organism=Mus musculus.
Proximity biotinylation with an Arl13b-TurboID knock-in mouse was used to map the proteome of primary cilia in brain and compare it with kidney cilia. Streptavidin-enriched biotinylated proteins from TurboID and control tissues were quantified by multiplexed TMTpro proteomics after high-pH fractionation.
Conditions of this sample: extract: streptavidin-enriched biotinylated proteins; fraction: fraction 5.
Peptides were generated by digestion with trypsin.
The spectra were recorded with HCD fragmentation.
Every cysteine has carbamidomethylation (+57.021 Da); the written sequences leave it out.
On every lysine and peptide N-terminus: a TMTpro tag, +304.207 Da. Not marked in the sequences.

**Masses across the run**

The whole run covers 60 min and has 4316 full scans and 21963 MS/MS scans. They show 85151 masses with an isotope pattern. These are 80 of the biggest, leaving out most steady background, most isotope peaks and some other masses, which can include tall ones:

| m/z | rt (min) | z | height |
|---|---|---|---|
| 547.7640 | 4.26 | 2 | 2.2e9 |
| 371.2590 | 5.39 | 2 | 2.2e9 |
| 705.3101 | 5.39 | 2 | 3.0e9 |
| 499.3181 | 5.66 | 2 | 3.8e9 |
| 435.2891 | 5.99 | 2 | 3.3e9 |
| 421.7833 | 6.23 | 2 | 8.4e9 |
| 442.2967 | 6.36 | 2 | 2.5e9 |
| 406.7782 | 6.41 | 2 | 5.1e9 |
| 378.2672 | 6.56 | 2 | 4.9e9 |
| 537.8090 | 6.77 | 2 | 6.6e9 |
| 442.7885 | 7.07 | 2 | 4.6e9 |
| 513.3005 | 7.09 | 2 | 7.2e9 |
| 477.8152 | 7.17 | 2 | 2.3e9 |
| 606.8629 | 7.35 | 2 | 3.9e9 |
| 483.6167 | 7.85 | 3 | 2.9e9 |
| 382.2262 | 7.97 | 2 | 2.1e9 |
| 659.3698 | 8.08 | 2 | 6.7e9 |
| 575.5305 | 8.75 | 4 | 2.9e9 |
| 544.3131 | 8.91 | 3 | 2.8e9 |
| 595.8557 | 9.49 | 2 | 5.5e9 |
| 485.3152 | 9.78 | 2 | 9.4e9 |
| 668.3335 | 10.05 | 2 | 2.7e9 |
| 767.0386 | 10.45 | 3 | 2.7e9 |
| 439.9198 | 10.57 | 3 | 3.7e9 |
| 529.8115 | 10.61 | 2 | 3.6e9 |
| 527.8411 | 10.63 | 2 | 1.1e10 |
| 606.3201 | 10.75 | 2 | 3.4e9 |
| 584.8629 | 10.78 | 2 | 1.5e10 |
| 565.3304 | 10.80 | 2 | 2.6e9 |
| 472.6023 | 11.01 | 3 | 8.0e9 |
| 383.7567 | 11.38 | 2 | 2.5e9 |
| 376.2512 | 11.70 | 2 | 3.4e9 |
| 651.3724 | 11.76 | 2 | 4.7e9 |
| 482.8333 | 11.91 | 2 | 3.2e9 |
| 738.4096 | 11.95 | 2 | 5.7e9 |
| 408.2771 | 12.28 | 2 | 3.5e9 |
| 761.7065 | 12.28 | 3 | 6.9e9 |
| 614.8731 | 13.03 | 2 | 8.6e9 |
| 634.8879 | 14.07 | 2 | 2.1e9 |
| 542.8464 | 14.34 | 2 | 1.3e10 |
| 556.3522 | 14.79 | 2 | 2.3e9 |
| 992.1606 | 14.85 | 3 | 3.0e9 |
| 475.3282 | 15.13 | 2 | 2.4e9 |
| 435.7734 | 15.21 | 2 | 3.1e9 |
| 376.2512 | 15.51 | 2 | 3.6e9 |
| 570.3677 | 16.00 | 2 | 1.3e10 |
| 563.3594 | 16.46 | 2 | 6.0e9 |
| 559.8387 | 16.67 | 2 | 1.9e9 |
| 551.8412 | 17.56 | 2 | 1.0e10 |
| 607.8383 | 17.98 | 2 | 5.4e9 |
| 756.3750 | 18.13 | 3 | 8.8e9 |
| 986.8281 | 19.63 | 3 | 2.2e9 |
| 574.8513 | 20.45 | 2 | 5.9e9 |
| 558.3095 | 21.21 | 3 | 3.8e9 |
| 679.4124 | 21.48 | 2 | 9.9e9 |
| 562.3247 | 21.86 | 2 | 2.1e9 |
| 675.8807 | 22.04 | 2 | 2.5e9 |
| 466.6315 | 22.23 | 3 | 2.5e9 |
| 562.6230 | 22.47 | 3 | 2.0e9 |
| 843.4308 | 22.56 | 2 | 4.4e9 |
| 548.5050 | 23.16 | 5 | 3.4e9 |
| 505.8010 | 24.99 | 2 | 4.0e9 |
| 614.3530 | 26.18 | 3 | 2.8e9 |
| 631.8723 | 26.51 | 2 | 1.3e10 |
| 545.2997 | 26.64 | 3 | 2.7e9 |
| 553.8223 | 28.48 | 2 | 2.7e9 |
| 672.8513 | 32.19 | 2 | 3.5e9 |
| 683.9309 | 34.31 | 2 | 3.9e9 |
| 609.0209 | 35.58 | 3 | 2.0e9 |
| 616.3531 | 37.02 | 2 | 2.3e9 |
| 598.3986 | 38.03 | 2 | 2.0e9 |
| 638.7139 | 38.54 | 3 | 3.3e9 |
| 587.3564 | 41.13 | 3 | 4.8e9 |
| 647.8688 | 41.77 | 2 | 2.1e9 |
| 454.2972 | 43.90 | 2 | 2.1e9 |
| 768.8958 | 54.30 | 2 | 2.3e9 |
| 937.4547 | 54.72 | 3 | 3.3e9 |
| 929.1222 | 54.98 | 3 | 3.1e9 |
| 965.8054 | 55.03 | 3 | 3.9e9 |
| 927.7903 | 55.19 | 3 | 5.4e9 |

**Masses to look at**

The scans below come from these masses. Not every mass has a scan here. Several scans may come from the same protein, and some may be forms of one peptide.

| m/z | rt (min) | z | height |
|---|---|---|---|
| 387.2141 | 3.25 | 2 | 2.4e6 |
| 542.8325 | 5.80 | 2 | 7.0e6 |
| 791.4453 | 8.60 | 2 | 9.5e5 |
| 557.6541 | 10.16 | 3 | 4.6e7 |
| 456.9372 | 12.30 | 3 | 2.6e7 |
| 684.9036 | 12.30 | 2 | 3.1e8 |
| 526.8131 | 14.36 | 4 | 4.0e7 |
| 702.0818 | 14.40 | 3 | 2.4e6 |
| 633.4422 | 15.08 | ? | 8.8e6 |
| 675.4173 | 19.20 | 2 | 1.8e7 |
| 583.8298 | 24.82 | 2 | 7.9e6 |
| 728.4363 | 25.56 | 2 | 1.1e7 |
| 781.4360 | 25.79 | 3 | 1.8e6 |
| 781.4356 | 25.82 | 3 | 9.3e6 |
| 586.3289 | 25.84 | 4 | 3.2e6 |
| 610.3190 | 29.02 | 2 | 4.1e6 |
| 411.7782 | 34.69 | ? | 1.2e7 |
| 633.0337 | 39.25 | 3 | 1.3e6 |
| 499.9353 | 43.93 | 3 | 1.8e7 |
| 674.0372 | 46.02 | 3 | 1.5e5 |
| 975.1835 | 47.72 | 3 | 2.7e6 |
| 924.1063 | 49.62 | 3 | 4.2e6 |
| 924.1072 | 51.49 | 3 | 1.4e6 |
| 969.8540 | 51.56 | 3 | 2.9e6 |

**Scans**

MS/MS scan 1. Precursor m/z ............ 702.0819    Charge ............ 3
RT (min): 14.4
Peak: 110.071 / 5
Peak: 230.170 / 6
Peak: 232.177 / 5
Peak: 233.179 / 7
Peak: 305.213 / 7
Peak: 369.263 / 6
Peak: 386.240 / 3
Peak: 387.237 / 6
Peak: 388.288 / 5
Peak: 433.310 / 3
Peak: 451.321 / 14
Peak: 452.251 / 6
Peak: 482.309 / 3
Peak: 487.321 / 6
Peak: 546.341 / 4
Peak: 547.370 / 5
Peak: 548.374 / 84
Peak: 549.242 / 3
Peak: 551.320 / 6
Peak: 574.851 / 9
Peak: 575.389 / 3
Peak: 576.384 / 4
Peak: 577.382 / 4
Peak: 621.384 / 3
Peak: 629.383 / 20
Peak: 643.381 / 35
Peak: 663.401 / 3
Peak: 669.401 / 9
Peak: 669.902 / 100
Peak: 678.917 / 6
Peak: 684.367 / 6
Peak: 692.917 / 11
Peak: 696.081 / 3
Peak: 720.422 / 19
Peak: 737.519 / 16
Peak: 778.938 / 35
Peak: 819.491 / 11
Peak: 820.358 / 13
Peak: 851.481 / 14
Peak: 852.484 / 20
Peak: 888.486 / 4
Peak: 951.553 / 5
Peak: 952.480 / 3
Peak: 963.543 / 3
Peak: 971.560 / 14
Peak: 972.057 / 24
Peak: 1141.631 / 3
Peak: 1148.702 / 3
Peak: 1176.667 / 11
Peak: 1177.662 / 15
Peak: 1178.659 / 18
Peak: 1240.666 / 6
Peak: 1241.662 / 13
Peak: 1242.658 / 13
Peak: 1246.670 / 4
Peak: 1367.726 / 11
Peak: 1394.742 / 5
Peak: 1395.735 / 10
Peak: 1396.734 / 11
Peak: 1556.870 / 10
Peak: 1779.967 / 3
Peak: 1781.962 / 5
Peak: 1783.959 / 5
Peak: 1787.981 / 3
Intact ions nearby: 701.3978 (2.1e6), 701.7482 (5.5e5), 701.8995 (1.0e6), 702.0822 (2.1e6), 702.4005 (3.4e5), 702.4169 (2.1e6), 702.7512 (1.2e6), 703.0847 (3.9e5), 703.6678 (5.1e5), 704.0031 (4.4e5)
Best candidate: KPEGAGHVGDPK (prob. 0.99)
Source protein: RIKEN cDNA 2200002D01 gene (2200002D01Rik, Q9D809)
Fragment annotation: 451.321 y1; 548.374 y2; 663.401 y3; 720.422 y4; 819.491 y5; 1141.631 y9; 1367.726 y11; 684.367 y11++; 737.519 b1; 369.263 b1++; 482.309 b3++; 546.341 b5++; 1148.702 b6; 574.851 b6++; 643.381 b7++; 692.917 b8++; 1556.870 b10; 778.938 b10++; 433.310 y1-H2O; 696.081 prec-H2O+++; 549.242 internal-PEGAGH; 110.071 Imm-H; 305.213 tag ion

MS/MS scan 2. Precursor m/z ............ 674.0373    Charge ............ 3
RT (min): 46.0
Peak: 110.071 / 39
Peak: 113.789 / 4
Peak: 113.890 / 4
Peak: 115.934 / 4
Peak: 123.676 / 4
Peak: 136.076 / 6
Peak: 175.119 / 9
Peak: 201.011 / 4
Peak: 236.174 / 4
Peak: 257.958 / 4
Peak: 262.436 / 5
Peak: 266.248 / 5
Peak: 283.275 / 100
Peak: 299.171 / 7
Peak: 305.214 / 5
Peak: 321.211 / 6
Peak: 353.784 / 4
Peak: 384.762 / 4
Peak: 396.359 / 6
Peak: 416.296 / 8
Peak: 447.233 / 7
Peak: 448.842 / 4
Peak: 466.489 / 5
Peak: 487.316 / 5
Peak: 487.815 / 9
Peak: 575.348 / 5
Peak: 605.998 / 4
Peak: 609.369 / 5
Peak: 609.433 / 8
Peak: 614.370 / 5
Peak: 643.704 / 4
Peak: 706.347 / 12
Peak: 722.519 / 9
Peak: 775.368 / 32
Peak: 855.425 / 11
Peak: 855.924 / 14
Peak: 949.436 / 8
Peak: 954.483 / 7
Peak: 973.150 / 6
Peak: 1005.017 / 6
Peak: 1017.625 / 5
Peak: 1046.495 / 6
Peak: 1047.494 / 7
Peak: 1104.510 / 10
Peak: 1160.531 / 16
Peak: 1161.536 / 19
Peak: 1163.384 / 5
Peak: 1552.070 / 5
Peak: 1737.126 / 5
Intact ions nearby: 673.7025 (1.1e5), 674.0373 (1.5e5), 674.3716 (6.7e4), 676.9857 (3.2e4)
Best candidate: not identified

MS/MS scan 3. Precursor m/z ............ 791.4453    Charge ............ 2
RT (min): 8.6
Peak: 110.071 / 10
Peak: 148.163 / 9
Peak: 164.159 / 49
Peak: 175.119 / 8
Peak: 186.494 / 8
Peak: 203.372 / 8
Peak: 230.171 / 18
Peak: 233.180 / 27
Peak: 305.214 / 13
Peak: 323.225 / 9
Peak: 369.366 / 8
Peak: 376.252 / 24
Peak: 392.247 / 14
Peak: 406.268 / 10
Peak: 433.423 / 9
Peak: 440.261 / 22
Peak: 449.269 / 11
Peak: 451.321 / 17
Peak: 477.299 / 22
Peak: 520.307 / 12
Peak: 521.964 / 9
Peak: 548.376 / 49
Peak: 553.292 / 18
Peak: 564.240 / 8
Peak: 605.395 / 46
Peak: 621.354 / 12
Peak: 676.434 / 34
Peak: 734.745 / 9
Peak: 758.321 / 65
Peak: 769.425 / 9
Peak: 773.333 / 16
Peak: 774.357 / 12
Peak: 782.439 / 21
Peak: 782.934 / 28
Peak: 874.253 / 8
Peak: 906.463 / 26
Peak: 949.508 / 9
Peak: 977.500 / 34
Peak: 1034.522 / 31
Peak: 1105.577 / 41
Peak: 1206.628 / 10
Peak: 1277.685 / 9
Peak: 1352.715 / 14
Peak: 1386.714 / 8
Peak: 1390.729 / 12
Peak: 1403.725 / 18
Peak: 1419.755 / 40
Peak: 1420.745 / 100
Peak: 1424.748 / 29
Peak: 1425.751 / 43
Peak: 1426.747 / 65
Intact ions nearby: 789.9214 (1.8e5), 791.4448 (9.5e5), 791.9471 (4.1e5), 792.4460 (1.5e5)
Best candidate: none found

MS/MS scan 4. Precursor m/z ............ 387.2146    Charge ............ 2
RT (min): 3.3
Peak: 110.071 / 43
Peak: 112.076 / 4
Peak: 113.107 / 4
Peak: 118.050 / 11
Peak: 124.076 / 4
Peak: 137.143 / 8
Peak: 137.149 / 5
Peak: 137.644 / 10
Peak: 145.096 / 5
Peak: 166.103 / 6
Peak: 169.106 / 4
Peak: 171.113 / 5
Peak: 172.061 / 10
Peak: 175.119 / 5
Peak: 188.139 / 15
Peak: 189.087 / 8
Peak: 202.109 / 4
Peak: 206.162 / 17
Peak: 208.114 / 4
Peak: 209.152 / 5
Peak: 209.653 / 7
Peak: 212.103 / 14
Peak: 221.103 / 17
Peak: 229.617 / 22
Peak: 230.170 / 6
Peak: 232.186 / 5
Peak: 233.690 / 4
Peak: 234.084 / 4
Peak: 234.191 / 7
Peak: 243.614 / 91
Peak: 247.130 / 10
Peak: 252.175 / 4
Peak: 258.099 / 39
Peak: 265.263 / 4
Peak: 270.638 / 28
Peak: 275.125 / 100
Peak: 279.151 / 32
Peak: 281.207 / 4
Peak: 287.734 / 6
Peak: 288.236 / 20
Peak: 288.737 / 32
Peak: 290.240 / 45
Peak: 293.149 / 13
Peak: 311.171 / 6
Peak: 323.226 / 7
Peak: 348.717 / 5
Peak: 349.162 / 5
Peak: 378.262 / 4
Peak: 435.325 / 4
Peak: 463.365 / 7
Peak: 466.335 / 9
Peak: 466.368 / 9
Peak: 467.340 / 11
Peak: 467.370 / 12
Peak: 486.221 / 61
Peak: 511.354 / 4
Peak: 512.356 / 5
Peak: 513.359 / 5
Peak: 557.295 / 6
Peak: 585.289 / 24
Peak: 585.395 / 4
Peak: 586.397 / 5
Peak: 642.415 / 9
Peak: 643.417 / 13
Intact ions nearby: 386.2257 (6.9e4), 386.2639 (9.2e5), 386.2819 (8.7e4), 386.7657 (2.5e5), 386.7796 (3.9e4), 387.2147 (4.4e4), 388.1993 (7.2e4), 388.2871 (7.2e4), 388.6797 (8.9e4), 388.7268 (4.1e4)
Best candidate: unknown

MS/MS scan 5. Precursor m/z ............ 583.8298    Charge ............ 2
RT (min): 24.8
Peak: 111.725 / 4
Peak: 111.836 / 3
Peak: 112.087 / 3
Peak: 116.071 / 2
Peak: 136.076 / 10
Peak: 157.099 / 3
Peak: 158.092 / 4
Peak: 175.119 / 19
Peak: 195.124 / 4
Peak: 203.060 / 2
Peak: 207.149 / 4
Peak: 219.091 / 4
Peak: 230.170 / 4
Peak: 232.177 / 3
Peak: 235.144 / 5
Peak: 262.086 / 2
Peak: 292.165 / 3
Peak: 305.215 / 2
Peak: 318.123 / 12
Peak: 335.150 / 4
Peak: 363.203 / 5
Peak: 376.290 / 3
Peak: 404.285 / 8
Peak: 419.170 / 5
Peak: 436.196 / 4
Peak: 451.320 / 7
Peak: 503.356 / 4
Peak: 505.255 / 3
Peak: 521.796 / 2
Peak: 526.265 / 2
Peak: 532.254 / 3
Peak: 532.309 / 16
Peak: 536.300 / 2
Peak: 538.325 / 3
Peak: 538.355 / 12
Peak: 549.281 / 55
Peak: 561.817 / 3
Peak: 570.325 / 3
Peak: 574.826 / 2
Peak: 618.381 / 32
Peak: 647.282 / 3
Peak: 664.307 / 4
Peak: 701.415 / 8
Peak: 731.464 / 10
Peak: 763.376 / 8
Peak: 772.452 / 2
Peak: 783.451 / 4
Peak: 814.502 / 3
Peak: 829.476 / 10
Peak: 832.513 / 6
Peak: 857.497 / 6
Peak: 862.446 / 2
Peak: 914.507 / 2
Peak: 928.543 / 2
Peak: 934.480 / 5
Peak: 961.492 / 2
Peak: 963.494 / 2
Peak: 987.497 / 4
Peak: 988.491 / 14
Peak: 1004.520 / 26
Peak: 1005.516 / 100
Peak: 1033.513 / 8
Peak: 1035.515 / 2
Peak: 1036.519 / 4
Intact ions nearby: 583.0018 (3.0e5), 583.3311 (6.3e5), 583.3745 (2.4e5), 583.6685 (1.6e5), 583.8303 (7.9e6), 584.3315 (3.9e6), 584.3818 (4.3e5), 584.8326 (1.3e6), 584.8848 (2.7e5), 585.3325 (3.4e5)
Best candidate: VVDLTCR (prob. 0.99)
Source protein: Glyceraldehyde-3-phosphate dehydrogenase (Gapdh, P16858) (or a close relative)
Fragment annotation: 175.119 y1; 335.150 y2; 436.196 y3; 549.281 y4; 664.307 y5; 763.376 y6; 404.285 b1; 503.356 b2; 618.381 b3; 731.464 b4; 832.513 b5; 158.092 y1-NH3; 318.123 y2-NH3; 419.170 y3-NH3; 532.254 y4-NH3; 647.282 y5-NH3; 814.502 b5-H2O; 376.290 a1; 574.826 prec-H2O++; 112.087 Imm-R-NH3; 305.215 tag ion

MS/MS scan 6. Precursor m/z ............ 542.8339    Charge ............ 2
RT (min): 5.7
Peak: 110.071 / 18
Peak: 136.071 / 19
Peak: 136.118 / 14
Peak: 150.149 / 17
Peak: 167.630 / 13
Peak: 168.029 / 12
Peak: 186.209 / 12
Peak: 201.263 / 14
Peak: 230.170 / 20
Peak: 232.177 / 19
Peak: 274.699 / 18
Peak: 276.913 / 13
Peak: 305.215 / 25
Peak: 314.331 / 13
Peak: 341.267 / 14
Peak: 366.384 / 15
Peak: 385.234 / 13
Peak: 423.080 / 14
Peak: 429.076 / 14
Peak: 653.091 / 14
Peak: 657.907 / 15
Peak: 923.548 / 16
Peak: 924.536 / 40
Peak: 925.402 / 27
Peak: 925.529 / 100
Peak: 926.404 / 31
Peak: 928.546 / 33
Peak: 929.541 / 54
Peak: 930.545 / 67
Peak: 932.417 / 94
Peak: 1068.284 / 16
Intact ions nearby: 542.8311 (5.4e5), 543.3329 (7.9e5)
Best candidate: unidentified

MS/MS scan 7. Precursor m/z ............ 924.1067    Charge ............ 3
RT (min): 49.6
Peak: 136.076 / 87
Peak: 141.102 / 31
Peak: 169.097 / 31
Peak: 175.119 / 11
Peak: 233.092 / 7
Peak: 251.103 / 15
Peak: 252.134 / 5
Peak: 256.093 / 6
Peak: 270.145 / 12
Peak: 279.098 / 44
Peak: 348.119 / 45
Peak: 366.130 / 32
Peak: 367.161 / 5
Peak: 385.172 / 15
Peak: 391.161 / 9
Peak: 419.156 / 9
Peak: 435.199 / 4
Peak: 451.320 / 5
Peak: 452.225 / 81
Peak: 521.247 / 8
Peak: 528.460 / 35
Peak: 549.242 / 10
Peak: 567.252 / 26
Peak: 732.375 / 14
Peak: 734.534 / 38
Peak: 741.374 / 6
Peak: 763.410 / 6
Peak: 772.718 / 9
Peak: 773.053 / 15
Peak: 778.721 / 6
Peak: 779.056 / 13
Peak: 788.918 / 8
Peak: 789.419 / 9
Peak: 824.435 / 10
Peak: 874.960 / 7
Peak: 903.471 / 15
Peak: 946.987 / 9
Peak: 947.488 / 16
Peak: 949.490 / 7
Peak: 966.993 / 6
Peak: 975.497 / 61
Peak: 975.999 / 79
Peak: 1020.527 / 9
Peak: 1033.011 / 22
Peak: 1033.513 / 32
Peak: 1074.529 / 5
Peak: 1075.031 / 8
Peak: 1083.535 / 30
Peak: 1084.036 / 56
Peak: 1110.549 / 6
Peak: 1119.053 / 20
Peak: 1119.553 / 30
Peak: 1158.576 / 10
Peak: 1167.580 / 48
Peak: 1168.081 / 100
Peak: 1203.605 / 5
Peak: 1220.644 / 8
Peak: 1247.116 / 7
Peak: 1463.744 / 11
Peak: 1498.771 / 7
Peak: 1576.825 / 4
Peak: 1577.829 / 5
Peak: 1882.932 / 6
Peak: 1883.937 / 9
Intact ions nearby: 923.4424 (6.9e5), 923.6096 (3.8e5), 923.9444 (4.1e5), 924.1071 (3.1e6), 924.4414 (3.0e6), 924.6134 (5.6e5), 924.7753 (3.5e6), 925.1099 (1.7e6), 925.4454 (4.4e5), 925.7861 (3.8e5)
Best candidate: not identified

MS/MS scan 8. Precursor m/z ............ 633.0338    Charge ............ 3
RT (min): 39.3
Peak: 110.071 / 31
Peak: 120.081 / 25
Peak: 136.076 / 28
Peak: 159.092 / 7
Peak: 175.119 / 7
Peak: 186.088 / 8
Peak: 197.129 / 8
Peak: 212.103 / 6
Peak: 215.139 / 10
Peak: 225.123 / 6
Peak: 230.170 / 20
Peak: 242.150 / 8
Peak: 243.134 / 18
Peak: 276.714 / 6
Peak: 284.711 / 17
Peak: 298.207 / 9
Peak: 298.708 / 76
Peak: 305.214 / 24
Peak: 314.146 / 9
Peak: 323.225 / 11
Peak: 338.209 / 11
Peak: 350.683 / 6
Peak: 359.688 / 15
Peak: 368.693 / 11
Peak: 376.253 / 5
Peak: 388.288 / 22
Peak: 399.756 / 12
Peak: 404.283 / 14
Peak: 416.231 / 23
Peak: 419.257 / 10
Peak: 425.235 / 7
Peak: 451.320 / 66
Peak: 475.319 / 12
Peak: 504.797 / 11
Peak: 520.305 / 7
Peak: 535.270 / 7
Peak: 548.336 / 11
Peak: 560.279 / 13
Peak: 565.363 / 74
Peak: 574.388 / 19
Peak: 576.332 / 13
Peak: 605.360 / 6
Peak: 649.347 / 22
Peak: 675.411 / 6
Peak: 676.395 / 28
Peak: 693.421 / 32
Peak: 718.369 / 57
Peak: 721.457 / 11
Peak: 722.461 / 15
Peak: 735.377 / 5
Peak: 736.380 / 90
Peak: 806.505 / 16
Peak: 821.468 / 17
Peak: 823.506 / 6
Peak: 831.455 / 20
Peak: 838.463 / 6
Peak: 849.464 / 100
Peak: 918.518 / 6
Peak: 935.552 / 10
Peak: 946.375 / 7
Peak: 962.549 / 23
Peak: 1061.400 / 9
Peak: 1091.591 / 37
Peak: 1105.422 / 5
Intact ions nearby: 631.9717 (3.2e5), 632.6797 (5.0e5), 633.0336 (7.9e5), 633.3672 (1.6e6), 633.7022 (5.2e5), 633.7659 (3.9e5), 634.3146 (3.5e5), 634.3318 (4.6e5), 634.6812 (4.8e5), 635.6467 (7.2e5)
Best candidate: NTESIIELQNK (prob. 0.99)
Source protein: Tubby protein (Tub, P50586)
Fragment annotation: 451.320 y1; 565.363 y2; 693.421 y3; 806.505 y4; 935.552 y5; 419.257 b1; 520.305 b2; 649.347 b3; 736.380 b4; 849.464 b5; 962.549 b6; 1091.591 b7; 548.336 y2-NH3; 675.411 y3-H2O; 676.395 y3-NH3; 918.518 y5-NH3; 718.369 b4-H2O; 831.455 b5-H2O; 821.468 a5; 215.139 internal-IE-CO; 225.123 internal-IE-H2O; 242.150 internal-LQ; 243.134 internal-IE; 305.214 tag ion

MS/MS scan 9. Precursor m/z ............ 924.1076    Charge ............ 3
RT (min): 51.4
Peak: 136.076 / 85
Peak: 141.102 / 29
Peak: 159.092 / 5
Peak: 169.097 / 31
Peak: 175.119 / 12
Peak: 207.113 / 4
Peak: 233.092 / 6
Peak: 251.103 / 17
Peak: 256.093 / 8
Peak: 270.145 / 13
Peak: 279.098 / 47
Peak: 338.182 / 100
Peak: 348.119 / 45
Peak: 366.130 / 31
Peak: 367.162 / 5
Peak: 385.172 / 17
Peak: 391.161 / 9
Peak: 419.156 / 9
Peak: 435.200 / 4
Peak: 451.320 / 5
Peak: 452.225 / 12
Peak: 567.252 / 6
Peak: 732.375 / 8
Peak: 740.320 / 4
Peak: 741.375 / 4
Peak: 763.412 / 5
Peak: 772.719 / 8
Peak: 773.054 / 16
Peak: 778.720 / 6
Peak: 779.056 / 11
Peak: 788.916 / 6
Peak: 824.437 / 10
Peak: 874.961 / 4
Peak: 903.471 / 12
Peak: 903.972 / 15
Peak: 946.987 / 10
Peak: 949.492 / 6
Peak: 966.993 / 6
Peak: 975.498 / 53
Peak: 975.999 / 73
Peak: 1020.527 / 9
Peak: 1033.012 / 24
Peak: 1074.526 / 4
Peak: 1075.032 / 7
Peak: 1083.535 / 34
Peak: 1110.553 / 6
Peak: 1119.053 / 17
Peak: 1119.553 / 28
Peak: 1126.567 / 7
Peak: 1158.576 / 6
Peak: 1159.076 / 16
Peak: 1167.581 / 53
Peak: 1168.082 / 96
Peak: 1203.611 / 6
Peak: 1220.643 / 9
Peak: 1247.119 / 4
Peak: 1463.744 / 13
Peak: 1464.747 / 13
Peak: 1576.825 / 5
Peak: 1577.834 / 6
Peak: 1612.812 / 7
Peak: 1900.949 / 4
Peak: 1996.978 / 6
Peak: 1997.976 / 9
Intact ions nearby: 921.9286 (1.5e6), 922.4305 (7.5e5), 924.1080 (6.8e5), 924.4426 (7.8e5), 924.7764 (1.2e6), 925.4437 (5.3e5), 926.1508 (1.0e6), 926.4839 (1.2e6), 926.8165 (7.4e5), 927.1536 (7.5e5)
Best candidate: FGYEEM[+15.9949]DN[+0.9840]GYLKMDNYR (prob. 0.45); else FGYEEM[+15.9949]DNGYLKMDNYR at M+1 (prob. 0.30); else something else (prob. 0.25)
Source protein: Peroxisomal acyl-coenzyme A oxidase 1 (Acox1, Q9R0H0), if the peptide is right
Fragment annotation for the first candidate: 175.119 y1; 338.182 y2; 452.225 y3; 567.252 y4; 435.200 y3-NH3; 136.076 Imm-Y

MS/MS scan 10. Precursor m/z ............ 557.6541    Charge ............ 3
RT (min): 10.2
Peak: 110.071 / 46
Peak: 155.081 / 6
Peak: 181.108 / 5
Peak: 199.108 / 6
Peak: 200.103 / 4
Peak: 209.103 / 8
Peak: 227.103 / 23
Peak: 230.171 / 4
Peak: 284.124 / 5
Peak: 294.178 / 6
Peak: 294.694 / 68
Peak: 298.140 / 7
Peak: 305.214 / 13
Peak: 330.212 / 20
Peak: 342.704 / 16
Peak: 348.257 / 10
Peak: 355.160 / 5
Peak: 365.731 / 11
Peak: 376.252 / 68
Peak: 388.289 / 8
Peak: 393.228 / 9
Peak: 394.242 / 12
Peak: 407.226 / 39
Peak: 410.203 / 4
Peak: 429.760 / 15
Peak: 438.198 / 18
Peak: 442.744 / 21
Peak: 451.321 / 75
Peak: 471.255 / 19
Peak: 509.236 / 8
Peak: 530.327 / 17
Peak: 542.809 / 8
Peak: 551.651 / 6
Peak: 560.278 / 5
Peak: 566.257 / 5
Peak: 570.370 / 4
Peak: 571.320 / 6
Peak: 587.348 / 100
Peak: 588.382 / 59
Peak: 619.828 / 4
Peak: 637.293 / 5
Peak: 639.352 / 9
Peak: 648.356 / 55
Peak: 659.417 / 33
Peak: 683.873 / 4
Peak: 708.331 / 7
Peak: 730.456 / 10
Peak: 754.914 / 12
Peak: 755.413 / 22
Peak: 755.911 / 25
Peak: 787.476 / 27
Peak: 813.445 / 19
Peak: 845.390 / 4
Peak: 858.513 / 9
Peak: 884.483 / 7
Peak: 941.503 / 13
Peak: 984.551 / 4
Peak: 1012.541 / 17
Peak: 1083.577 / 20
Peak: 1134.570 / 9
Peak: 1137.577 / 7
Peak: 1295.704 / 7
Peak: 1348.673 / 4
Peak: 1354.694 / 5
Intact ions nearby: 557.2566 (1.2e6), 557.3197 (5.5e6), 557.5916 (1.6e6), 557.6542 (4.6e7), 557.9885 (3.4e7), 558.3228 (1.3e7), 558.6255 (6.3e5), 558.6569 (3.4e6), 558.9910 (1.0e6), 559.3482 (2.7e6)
Best candidate: APGGPEAGAAHK (prob. 0.99)
Source protein: RIKEN cDNA 2200002D01 gene (2200002D01Rik, Q9D809)
Fragment annotation: 451.321 y1; 588.382 y2; 294.694 y2++; 659.417 y3; 330.212 y3++; 730.456 y4; 365.731 y4++; 787.476 y5; 394.242 y5++; 858.513 y6; 429.760 y6++; 542.809 y8++; 571.320 y9++; 1295.704 y11; 648.356 y11++; 376.252 b1; 530.327 b3; 587.348 b4; 813.445 b6; 884.483 b7; 941.503 b8; 1012.541 b9; 1083.577 b10; 570.370 y2-H2O; 639.352 y11-H2O++; 348.257 a1; 984.551 a9; 551.651 prec-H2O+++; 155.081 internal-PG; 181.108 internal-AH-CO; 199.108 internal-PE-CO; 200.103 internal-AGA; 209.103 internal-AH; 227.103 internal-PE; 284.124 internal-GPE; 298.140 internal-PEA; 355.160 internal-GPEA; 438.198 internal-PGGPE; 509.236 internal-PGGPEA; 110.071 Imm-H; 305.214 tag ion

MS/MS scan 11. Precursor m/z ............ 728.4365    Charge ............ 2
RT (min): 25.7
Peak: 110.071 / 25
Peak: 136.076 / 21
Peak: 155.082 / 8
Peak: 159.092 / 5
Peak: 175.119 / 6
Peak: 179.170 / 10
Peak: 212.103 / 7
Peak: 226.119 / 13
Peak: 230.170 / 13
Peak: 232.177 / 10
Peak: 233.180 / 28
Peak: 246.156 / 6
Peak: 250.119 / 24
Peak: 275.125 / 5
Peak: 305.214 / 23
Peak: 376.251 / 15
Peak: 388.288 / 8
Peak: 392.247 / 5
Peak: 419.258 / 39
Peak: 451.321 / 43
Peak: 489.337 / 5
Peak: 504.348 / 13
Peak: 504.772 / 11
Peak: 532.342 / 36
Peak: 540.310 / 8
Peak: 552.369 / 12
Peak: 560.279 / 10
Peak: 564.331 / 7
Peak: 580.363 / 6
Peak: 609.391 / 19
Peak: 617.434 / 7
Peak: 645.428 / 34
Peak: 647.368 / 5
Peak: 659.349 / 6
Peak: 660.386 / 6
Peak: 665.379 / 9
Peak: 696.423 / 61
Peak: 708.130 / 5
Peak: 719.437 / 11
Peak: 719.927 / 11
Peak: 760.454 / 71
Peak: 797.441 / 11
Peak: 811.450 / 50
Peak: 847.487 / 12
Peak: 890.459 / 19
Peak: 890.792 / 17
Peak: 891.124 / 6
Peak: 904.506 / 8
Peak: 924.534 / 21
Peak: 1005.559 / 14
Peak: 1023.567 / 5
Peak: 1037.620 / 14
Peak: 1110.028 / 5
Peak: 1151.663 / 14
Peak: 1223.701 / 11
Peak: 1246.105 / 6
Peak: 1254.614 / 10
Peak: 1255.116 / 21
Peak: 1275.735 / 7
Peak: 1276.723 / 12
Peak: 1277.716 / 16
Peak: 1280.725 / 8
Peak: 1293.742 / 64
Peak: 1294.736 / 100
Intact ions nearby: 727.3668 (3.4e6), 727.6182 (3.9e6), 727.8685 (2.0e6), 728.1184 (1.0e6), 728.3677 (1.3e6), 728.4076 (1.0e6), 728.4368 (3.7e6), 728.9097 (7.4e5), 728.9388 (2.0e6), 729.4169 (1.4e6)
Best candidate: NLIDSGTK (prob. 0.99)
Source protein: Methylmalonate-semialdehyde/malonate-semialdehyde dehydrogenase [acylating], mitochondrial (Aldh6a1, Q9EQ20)
Fragment annotation: 451.321 y1; 552.369 y2; 609.391 y3; 696.423 y4; 811.450 y5; 924.534 y6; 1037.620 y7; 419.258 b1; 532.342 b2; 645.428 b3; 760.454 b4; 847.487 b5; 904.506 b6; 1005.559 b7; 504.348 a2; 617.434 a3; 719.437 prec-H2O++; 719.927 prec-NH3++; 305.214 tag ion

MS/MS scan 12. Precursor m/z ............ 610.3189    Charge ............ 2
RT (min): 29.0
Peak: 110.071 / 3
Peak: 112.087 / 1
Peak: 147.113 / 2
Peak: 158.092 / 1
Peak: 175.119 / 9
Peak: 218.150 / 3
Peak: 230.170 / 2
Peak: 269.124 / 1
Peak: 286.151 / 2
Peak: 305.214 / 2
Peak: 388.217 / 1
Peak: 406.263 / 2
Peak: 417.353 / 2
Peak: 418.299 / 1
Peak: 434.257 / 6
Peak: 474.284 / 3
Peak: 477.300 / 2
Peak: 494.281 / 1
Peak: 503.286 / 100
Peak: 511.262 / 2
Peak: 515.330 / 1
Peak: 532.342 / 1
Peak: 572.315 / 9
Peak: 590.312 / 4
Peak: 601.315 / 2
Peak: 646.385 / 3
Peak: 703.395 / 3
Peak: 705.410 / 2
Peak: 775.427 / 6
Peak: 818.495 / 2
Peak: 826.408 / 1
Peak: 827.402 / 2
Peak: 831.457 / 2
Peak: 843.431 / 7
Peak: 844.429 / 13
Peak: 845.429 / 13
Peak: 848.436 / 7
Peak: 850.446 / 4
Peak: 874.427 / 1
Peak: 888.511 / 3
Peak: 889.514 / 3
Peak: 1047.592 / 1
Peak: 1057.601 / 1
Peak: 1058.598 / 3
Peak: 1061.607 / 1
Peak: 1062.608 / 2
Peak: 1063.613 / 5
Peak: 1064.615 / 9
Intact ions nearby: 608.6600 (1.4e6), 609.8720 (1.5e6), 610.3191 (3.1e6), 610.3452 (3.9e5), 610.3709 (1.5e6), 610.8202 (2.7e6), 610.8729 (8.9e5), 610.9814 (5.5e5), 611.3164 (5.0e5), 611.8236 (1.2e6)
Best candidate: unassigned

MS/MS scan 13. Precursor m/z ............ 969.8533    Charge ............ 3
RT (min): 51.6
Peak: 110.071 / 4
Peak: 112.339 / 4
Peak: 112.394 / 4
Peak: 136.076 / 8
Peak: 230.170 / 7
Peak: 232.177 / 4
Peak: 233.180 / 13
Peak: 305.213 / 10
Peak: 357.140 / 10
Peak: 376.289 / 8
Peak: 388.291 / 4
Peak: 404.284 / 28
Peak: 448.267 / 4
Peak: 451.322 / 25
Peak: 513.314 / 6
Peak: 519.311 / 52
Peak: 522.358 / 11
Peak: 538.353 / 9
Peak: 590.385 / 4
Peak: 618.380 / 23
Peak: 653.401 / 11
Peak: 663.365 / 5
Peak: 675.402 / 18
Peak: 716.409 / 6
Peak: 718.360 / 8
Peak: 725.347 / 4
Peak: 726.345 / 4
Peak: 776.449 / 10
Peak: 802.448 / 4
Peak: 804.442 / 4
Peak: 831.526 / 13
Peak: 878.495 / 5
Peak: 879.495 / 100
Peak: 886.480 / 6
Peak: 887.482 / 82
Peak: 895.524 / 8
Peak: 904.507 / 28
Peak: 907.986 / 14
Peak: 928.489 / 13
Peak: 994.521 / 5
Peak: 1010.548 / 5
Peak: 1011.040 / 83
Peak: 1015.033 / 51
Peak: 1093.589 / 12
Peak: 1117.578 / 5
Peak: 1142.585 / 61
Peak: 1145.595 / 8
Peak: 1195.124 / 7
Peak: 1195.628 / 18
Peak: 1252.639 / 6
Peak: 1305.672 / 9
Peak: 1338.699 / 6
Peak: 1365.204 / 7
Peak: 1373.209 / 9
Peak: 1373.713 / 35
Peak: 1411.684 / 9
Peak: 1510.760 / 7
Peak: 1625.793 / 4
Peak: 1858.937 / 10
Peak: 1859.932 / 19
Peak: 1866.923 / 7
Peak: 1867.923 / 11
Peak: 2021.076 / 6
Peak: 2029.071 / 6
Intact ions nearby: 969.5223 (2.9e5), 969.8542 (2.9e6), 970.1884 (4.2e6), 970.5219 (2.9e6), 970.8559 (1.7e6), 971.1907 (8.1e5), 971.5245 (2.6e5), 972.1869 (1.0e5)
Best candidate: VDVGPDPSLVYRPDVDPEMAK (prob. 0.99)
Source protein: Inositol oxygenase (Miox, Q9QXN5)
Fragment annotation: 451.322 y1; 522.358 y2; 653.401 y3; 879.495 y5; 994.521 y6; 1093.589 y7; 1305.672 y9; 2021.076 y15; 1011.040 y15++; 1145.595 y18++; 1195.124 y19++; 1252.639 y20++; 404.284 b1; 519.311 b2; 618.380 b3; 675.402 b4; 887.482 b6; 907.986 b14++; 2029.071 b16; 1015.033 b16++; 376.289 a1; 590.385 a3; 716.409 internal-PSLVYR; 136.076 Imm-Y; 305.213 tag ion; 1195.628 y19++ iso1

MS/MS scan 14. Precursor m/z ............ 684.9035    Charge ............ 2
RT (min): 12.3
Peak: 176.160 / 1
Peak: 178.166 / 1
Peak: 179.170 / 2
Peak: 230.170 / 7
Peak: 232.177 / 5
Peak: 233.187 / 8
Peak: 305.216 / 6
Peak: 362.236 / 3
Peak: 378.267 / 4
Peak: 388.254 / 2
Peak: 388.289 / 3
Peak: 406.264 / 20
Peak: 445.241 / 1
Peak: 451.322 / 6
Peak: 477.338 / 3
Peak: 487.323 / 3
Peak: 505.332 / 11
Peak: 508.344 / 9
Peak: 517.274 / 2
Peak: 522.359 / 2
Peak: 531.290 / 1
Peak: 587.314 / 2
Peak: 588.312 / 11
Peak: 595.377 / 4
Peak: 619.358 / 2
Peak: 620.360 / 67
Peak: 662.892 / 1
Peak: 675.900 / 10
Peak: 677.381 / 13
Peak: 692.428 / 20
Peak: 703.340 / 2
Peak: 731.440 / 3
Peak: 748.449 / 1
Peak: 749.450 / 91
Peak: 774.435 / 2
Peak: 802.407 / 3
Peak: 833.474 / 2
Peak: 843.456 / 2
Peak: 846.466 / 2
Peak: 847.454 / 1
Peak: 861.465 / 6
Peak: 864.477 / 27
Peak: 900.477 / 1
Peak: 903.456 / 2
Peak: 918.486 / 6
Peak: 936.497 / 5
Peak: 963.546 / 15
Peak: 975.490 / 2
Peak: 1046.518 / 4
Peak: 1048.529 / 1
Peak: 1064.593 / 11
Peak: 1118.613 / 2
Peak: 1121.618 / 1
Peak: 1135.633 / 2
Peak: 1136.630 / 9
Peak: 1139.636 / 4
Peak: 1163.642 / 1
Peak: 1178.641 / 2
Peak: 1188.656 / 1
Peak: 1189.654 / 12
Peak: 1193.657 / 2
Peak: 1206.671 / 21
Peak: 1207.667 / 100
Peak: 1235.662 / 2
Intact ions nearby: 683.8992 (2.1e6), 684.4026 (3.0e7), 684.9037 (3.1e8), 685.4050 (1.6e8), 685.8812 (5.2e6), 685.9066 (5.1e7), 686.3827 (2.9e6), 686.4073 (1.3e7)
Best candidate: TVDGPSGK (prob. 0.99)
Source protein: Glyceraldehyde-3-phosphate dehydrogenase (Gapdh, P16858)
Fragment annotation: 451.322 y1; 508.344 y2; 595.377 y3; 692.428 y4; 749.450 y5; 864.477 y6; 963.546 y7; 406.264 b1; 505.332 b2; 620.360 b3; 677.381 b4; 774.435 b5; 861.465 b6; 918.486 b7; 731.440 y5-H2O; 846.466 y6-H2O; 847.454 y6-NH3; 487.323 b2-H2O; 843.456 b6-H2O; 900.477 b7-H2O; 378.267 a1; 477.338 a2; 833.474 a6; 675.900 prec-H2O++; 305.216 tag ion

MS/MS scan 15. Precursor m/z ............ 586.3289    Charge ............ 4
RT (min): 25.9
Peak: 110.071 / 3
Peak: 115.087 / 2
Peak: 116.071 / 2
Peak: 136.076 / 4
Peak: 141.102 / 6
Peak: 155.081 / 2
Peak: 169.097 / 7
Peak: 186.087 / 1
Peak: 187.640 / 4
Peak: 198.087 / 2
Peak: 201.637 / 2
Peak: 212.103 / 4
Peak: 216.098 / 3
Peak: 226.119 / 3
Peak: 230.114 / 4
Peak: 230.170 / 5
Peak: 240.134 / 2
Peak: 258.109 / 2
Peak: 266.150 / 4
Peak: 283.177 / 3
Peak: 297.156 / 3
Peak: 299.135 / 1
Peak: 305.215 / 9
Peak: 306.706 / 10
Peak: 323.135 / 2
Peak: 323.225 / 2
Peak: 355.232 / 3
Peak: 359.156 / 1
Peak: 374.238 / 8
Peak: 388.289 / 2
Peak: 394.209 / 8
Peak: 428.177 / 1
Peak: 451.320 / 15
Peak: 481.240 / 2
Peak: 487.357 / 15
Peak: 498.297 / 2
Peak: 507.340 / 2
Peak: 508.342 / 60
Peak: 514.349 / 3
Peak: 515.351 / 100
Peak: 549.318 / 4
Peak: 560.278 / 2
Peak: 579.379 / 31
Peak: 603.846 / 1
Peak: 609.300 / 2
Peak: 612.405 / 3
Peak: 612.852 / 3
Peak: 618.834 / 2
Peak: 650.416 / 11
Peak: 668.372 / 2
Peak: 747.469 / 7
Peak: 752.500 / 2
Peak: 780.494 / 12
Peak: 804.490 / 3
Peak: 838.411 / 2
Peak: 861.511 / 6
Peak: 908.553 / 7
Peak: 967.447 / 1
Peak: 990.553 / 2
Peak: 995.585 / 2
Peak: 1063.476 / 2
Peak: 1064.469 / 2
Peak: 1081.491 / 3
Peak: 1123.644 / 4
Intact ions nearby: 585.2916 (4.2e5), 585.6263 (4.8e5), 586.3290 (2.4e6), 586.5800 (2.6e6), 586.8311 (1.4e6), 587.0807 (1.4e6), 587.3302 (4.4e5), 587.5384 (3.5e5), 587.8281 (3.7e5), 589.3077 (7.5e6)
Best candidate: PLPPAQSQTQEGGPAAGK (prob. 0.99)
Source protein: Microtubule-associated protein 6 (Map6, Q7TSJ2)
Fragment annotation: 451.320 y1; 508.342 y2; 579.379 y3; 650.416 y4; 747.469 y5; 374.238 y5++; 804.490 y6; 861.511 y7; 990.553 y8; 515.351 b2; 612.405 b3; 780.494 b5; 908.553 b6; 995.585 b7; 1123.644 b8; 487.357 a2; 752.500 a5; 141.102 internal-PA-CO; 155.081 internal-GP; 169.097 internal-PA; 198.087 internal-QS-H2O; 212.103 internal-GGP; 216.098 internal-QS; 226.119 internal-GPA; 230.114 internal-QT; 240.134 internal-PAA; 258.109 internal-QE; 266.150 internal-PPA; 297.156 internal-PAQ; 359.156 internal-TQE; 394.209 internal-PPAQ; 481.240 internal-PPAQS; 609.300 internal-PPAQSQ; 305.215 tag ion

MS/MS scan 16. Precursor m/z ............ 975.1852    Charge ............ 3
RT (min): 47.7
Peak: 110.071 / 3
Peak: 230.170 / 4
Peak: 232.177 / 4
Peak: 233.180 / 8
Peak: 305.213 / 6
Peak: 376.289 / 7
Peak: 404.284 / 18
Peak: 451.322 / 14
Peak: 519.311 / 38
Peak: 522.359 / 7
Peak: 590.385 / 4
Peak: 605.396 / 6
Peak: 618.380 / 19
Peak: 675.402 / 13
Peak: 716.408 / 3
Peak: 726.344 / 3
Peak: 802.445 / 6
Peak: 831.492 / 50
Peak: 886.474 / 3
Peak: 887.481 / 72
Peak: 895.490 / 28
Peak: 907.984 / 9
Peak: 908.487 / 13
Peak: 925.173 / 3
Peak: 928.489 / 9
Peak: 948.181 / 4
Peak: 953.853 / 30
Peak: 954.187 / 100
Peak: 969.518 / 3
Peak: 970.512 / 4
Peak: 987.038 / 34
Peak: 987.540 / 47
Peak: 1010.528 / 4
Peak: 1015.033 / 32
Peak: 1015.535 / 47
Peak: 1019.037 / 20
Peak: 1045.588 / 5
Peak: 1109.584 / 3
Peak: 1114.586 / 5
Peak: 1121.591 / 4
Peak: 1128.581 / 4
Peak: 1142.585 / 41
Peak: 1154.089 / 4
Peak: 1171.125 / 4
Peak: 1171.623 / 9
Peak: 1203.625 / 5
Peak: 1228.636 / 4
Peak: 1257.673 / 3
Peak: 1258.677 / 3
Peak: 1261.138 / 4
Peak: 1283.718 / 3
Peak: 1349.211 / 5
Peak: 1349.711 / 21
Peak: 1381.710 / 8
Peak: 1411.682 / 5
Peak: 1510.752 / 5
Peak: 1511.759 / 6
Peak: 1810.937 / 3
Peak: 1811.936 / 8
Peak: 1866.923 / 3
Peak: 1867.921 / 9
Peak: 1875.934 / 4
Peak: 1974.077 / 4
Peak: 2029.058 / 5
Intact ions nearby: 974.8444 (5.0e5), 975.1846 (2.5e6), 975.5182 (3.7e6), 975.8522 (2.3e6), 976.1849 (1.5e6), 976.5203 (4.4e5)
Against scan 13, the neutral mass is about 16.00 Da heavier. The peaks in common include that scan's b3, b4, b6, b14++, b16, b16++, y1 and y2. Shifted by that mass, divided by the ion's charge: scan 13's y5 to 895.490, y7 to 1109.584, y15++ to 1019.037.
Best candidate: VDVGPDPSLVYRPDVDPEM[+15.9949]AK (prob. 0.99)
Source protein: Inositol oxygenase (Miox, Q9QXN5)
Fragment annotation: 451.322 y1; 522.359 y2; 895.490 y5; 1109.584 y7; 970.512 y14++; 1019.037 y15++; 404.284 b1; 519.311 b2; 618.380 b3; 675.402 b4; 887.481 b6; 1283.718 b10; 907.984 b14++; 2029.058 b16; 1015.033 b16++; 605.396 y3-CH4SO; 831.492 y5-CH4SO; 1045.588 y7-CH4SO; 1257.673 y9-CH4SO; 987.038 y15-CH4SO++; 376.289 a1; 590.385 a3; 953.853 prec-CH4SO+++; 969.518 prec-NH3+++; 716.408 internal-PSLVYR; 305.213 tag ion; 908.487 b14++ iso1; 987.540 y15-CH4SO++ iso1; 1015.535 b16++ iso1; 1258.677 y9-CH4SO iso1

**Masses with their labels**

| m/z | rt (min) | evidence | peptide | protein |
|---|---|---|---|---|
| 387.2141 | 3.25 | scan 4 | no label | - |
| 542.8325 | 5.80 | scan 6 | no label | - |
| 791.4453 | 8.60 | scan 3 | no label | - |
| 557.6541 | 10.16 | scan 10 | APGGPEAGAAHK | RIKEN cDNA 2200002D01 gene (Q9D809) |
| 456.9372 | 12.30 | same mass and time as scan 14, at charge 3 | TVDGPSGK | Gapdh |
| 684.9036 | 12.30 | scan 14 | TVDGPSGK | Gapdh |
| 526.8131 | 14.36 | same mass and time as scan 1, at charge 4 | KPEGAGHVGDPK | RIKEN cDNA 2200002D01 gene (Q9D809) |
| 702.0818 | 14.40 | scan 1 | KPEGAGHVGDPK | RIKEN cDNA 2200002D01 gene (Q9D809) |
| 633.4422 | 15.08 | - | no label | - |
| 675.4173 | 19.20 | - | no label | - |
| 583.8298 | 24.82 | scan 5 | VVDLTCR | Gapdh (or a close relative) |
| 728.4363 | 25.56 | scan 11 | NLIDSGTK | Aldh6a1 |
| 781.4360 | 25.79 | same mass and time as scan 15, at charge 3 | PLPPAQSQTQEGGPAAGK | Map6 |
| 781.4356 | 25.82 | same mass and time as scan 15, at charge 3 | PLPPAQSQTQEGGPAAGK | Map6 |
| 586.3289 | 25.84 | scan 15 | PLPPAQSQTQEGGPAAGK | Map6 |
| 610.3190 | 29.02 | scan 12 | no label | - |
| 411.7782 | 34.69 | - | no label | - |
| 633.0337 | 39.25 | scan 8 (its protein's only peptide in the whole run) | NTESIIELQNK | Tub (rests on one peptide) |
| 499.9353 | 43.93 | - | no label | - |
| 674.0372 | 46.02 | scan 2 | no label | - |
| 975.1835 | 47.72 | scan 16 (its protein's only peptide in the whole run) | VDVGPDPSLVYRPDVDPEM[+15.9949]AK | Miox (rests on one peptide) |
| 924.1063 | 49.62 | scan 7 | no label | - |
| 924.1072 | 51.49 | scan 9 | FGYEEM[+15.9949]DN[+0.9840]GYLKMDNYR (only a guess) | Acox1, if the peptide is right |
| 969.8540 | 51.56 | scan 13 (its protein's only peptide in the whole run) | VDVGPDPSLVYRPDVDPEMAK | Miox (rests on one peptide) |

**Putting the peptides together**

- Scans 1 and 10: 2 peptides of RIKEN cDNA 2200002D01 gene (2200002D01Rik, Q9D809). These scans cover residues 15-26 and 32-43 of its 114 residues.
- Scans 5 and 14: 2 peptides of Glyceraldehyde-3-phosphate dehydrogenase (Gapdh, P16858). These scans cover residues 185-192 and 240-246 of its 333 residues. 1 of the peptides could also come from a close relative.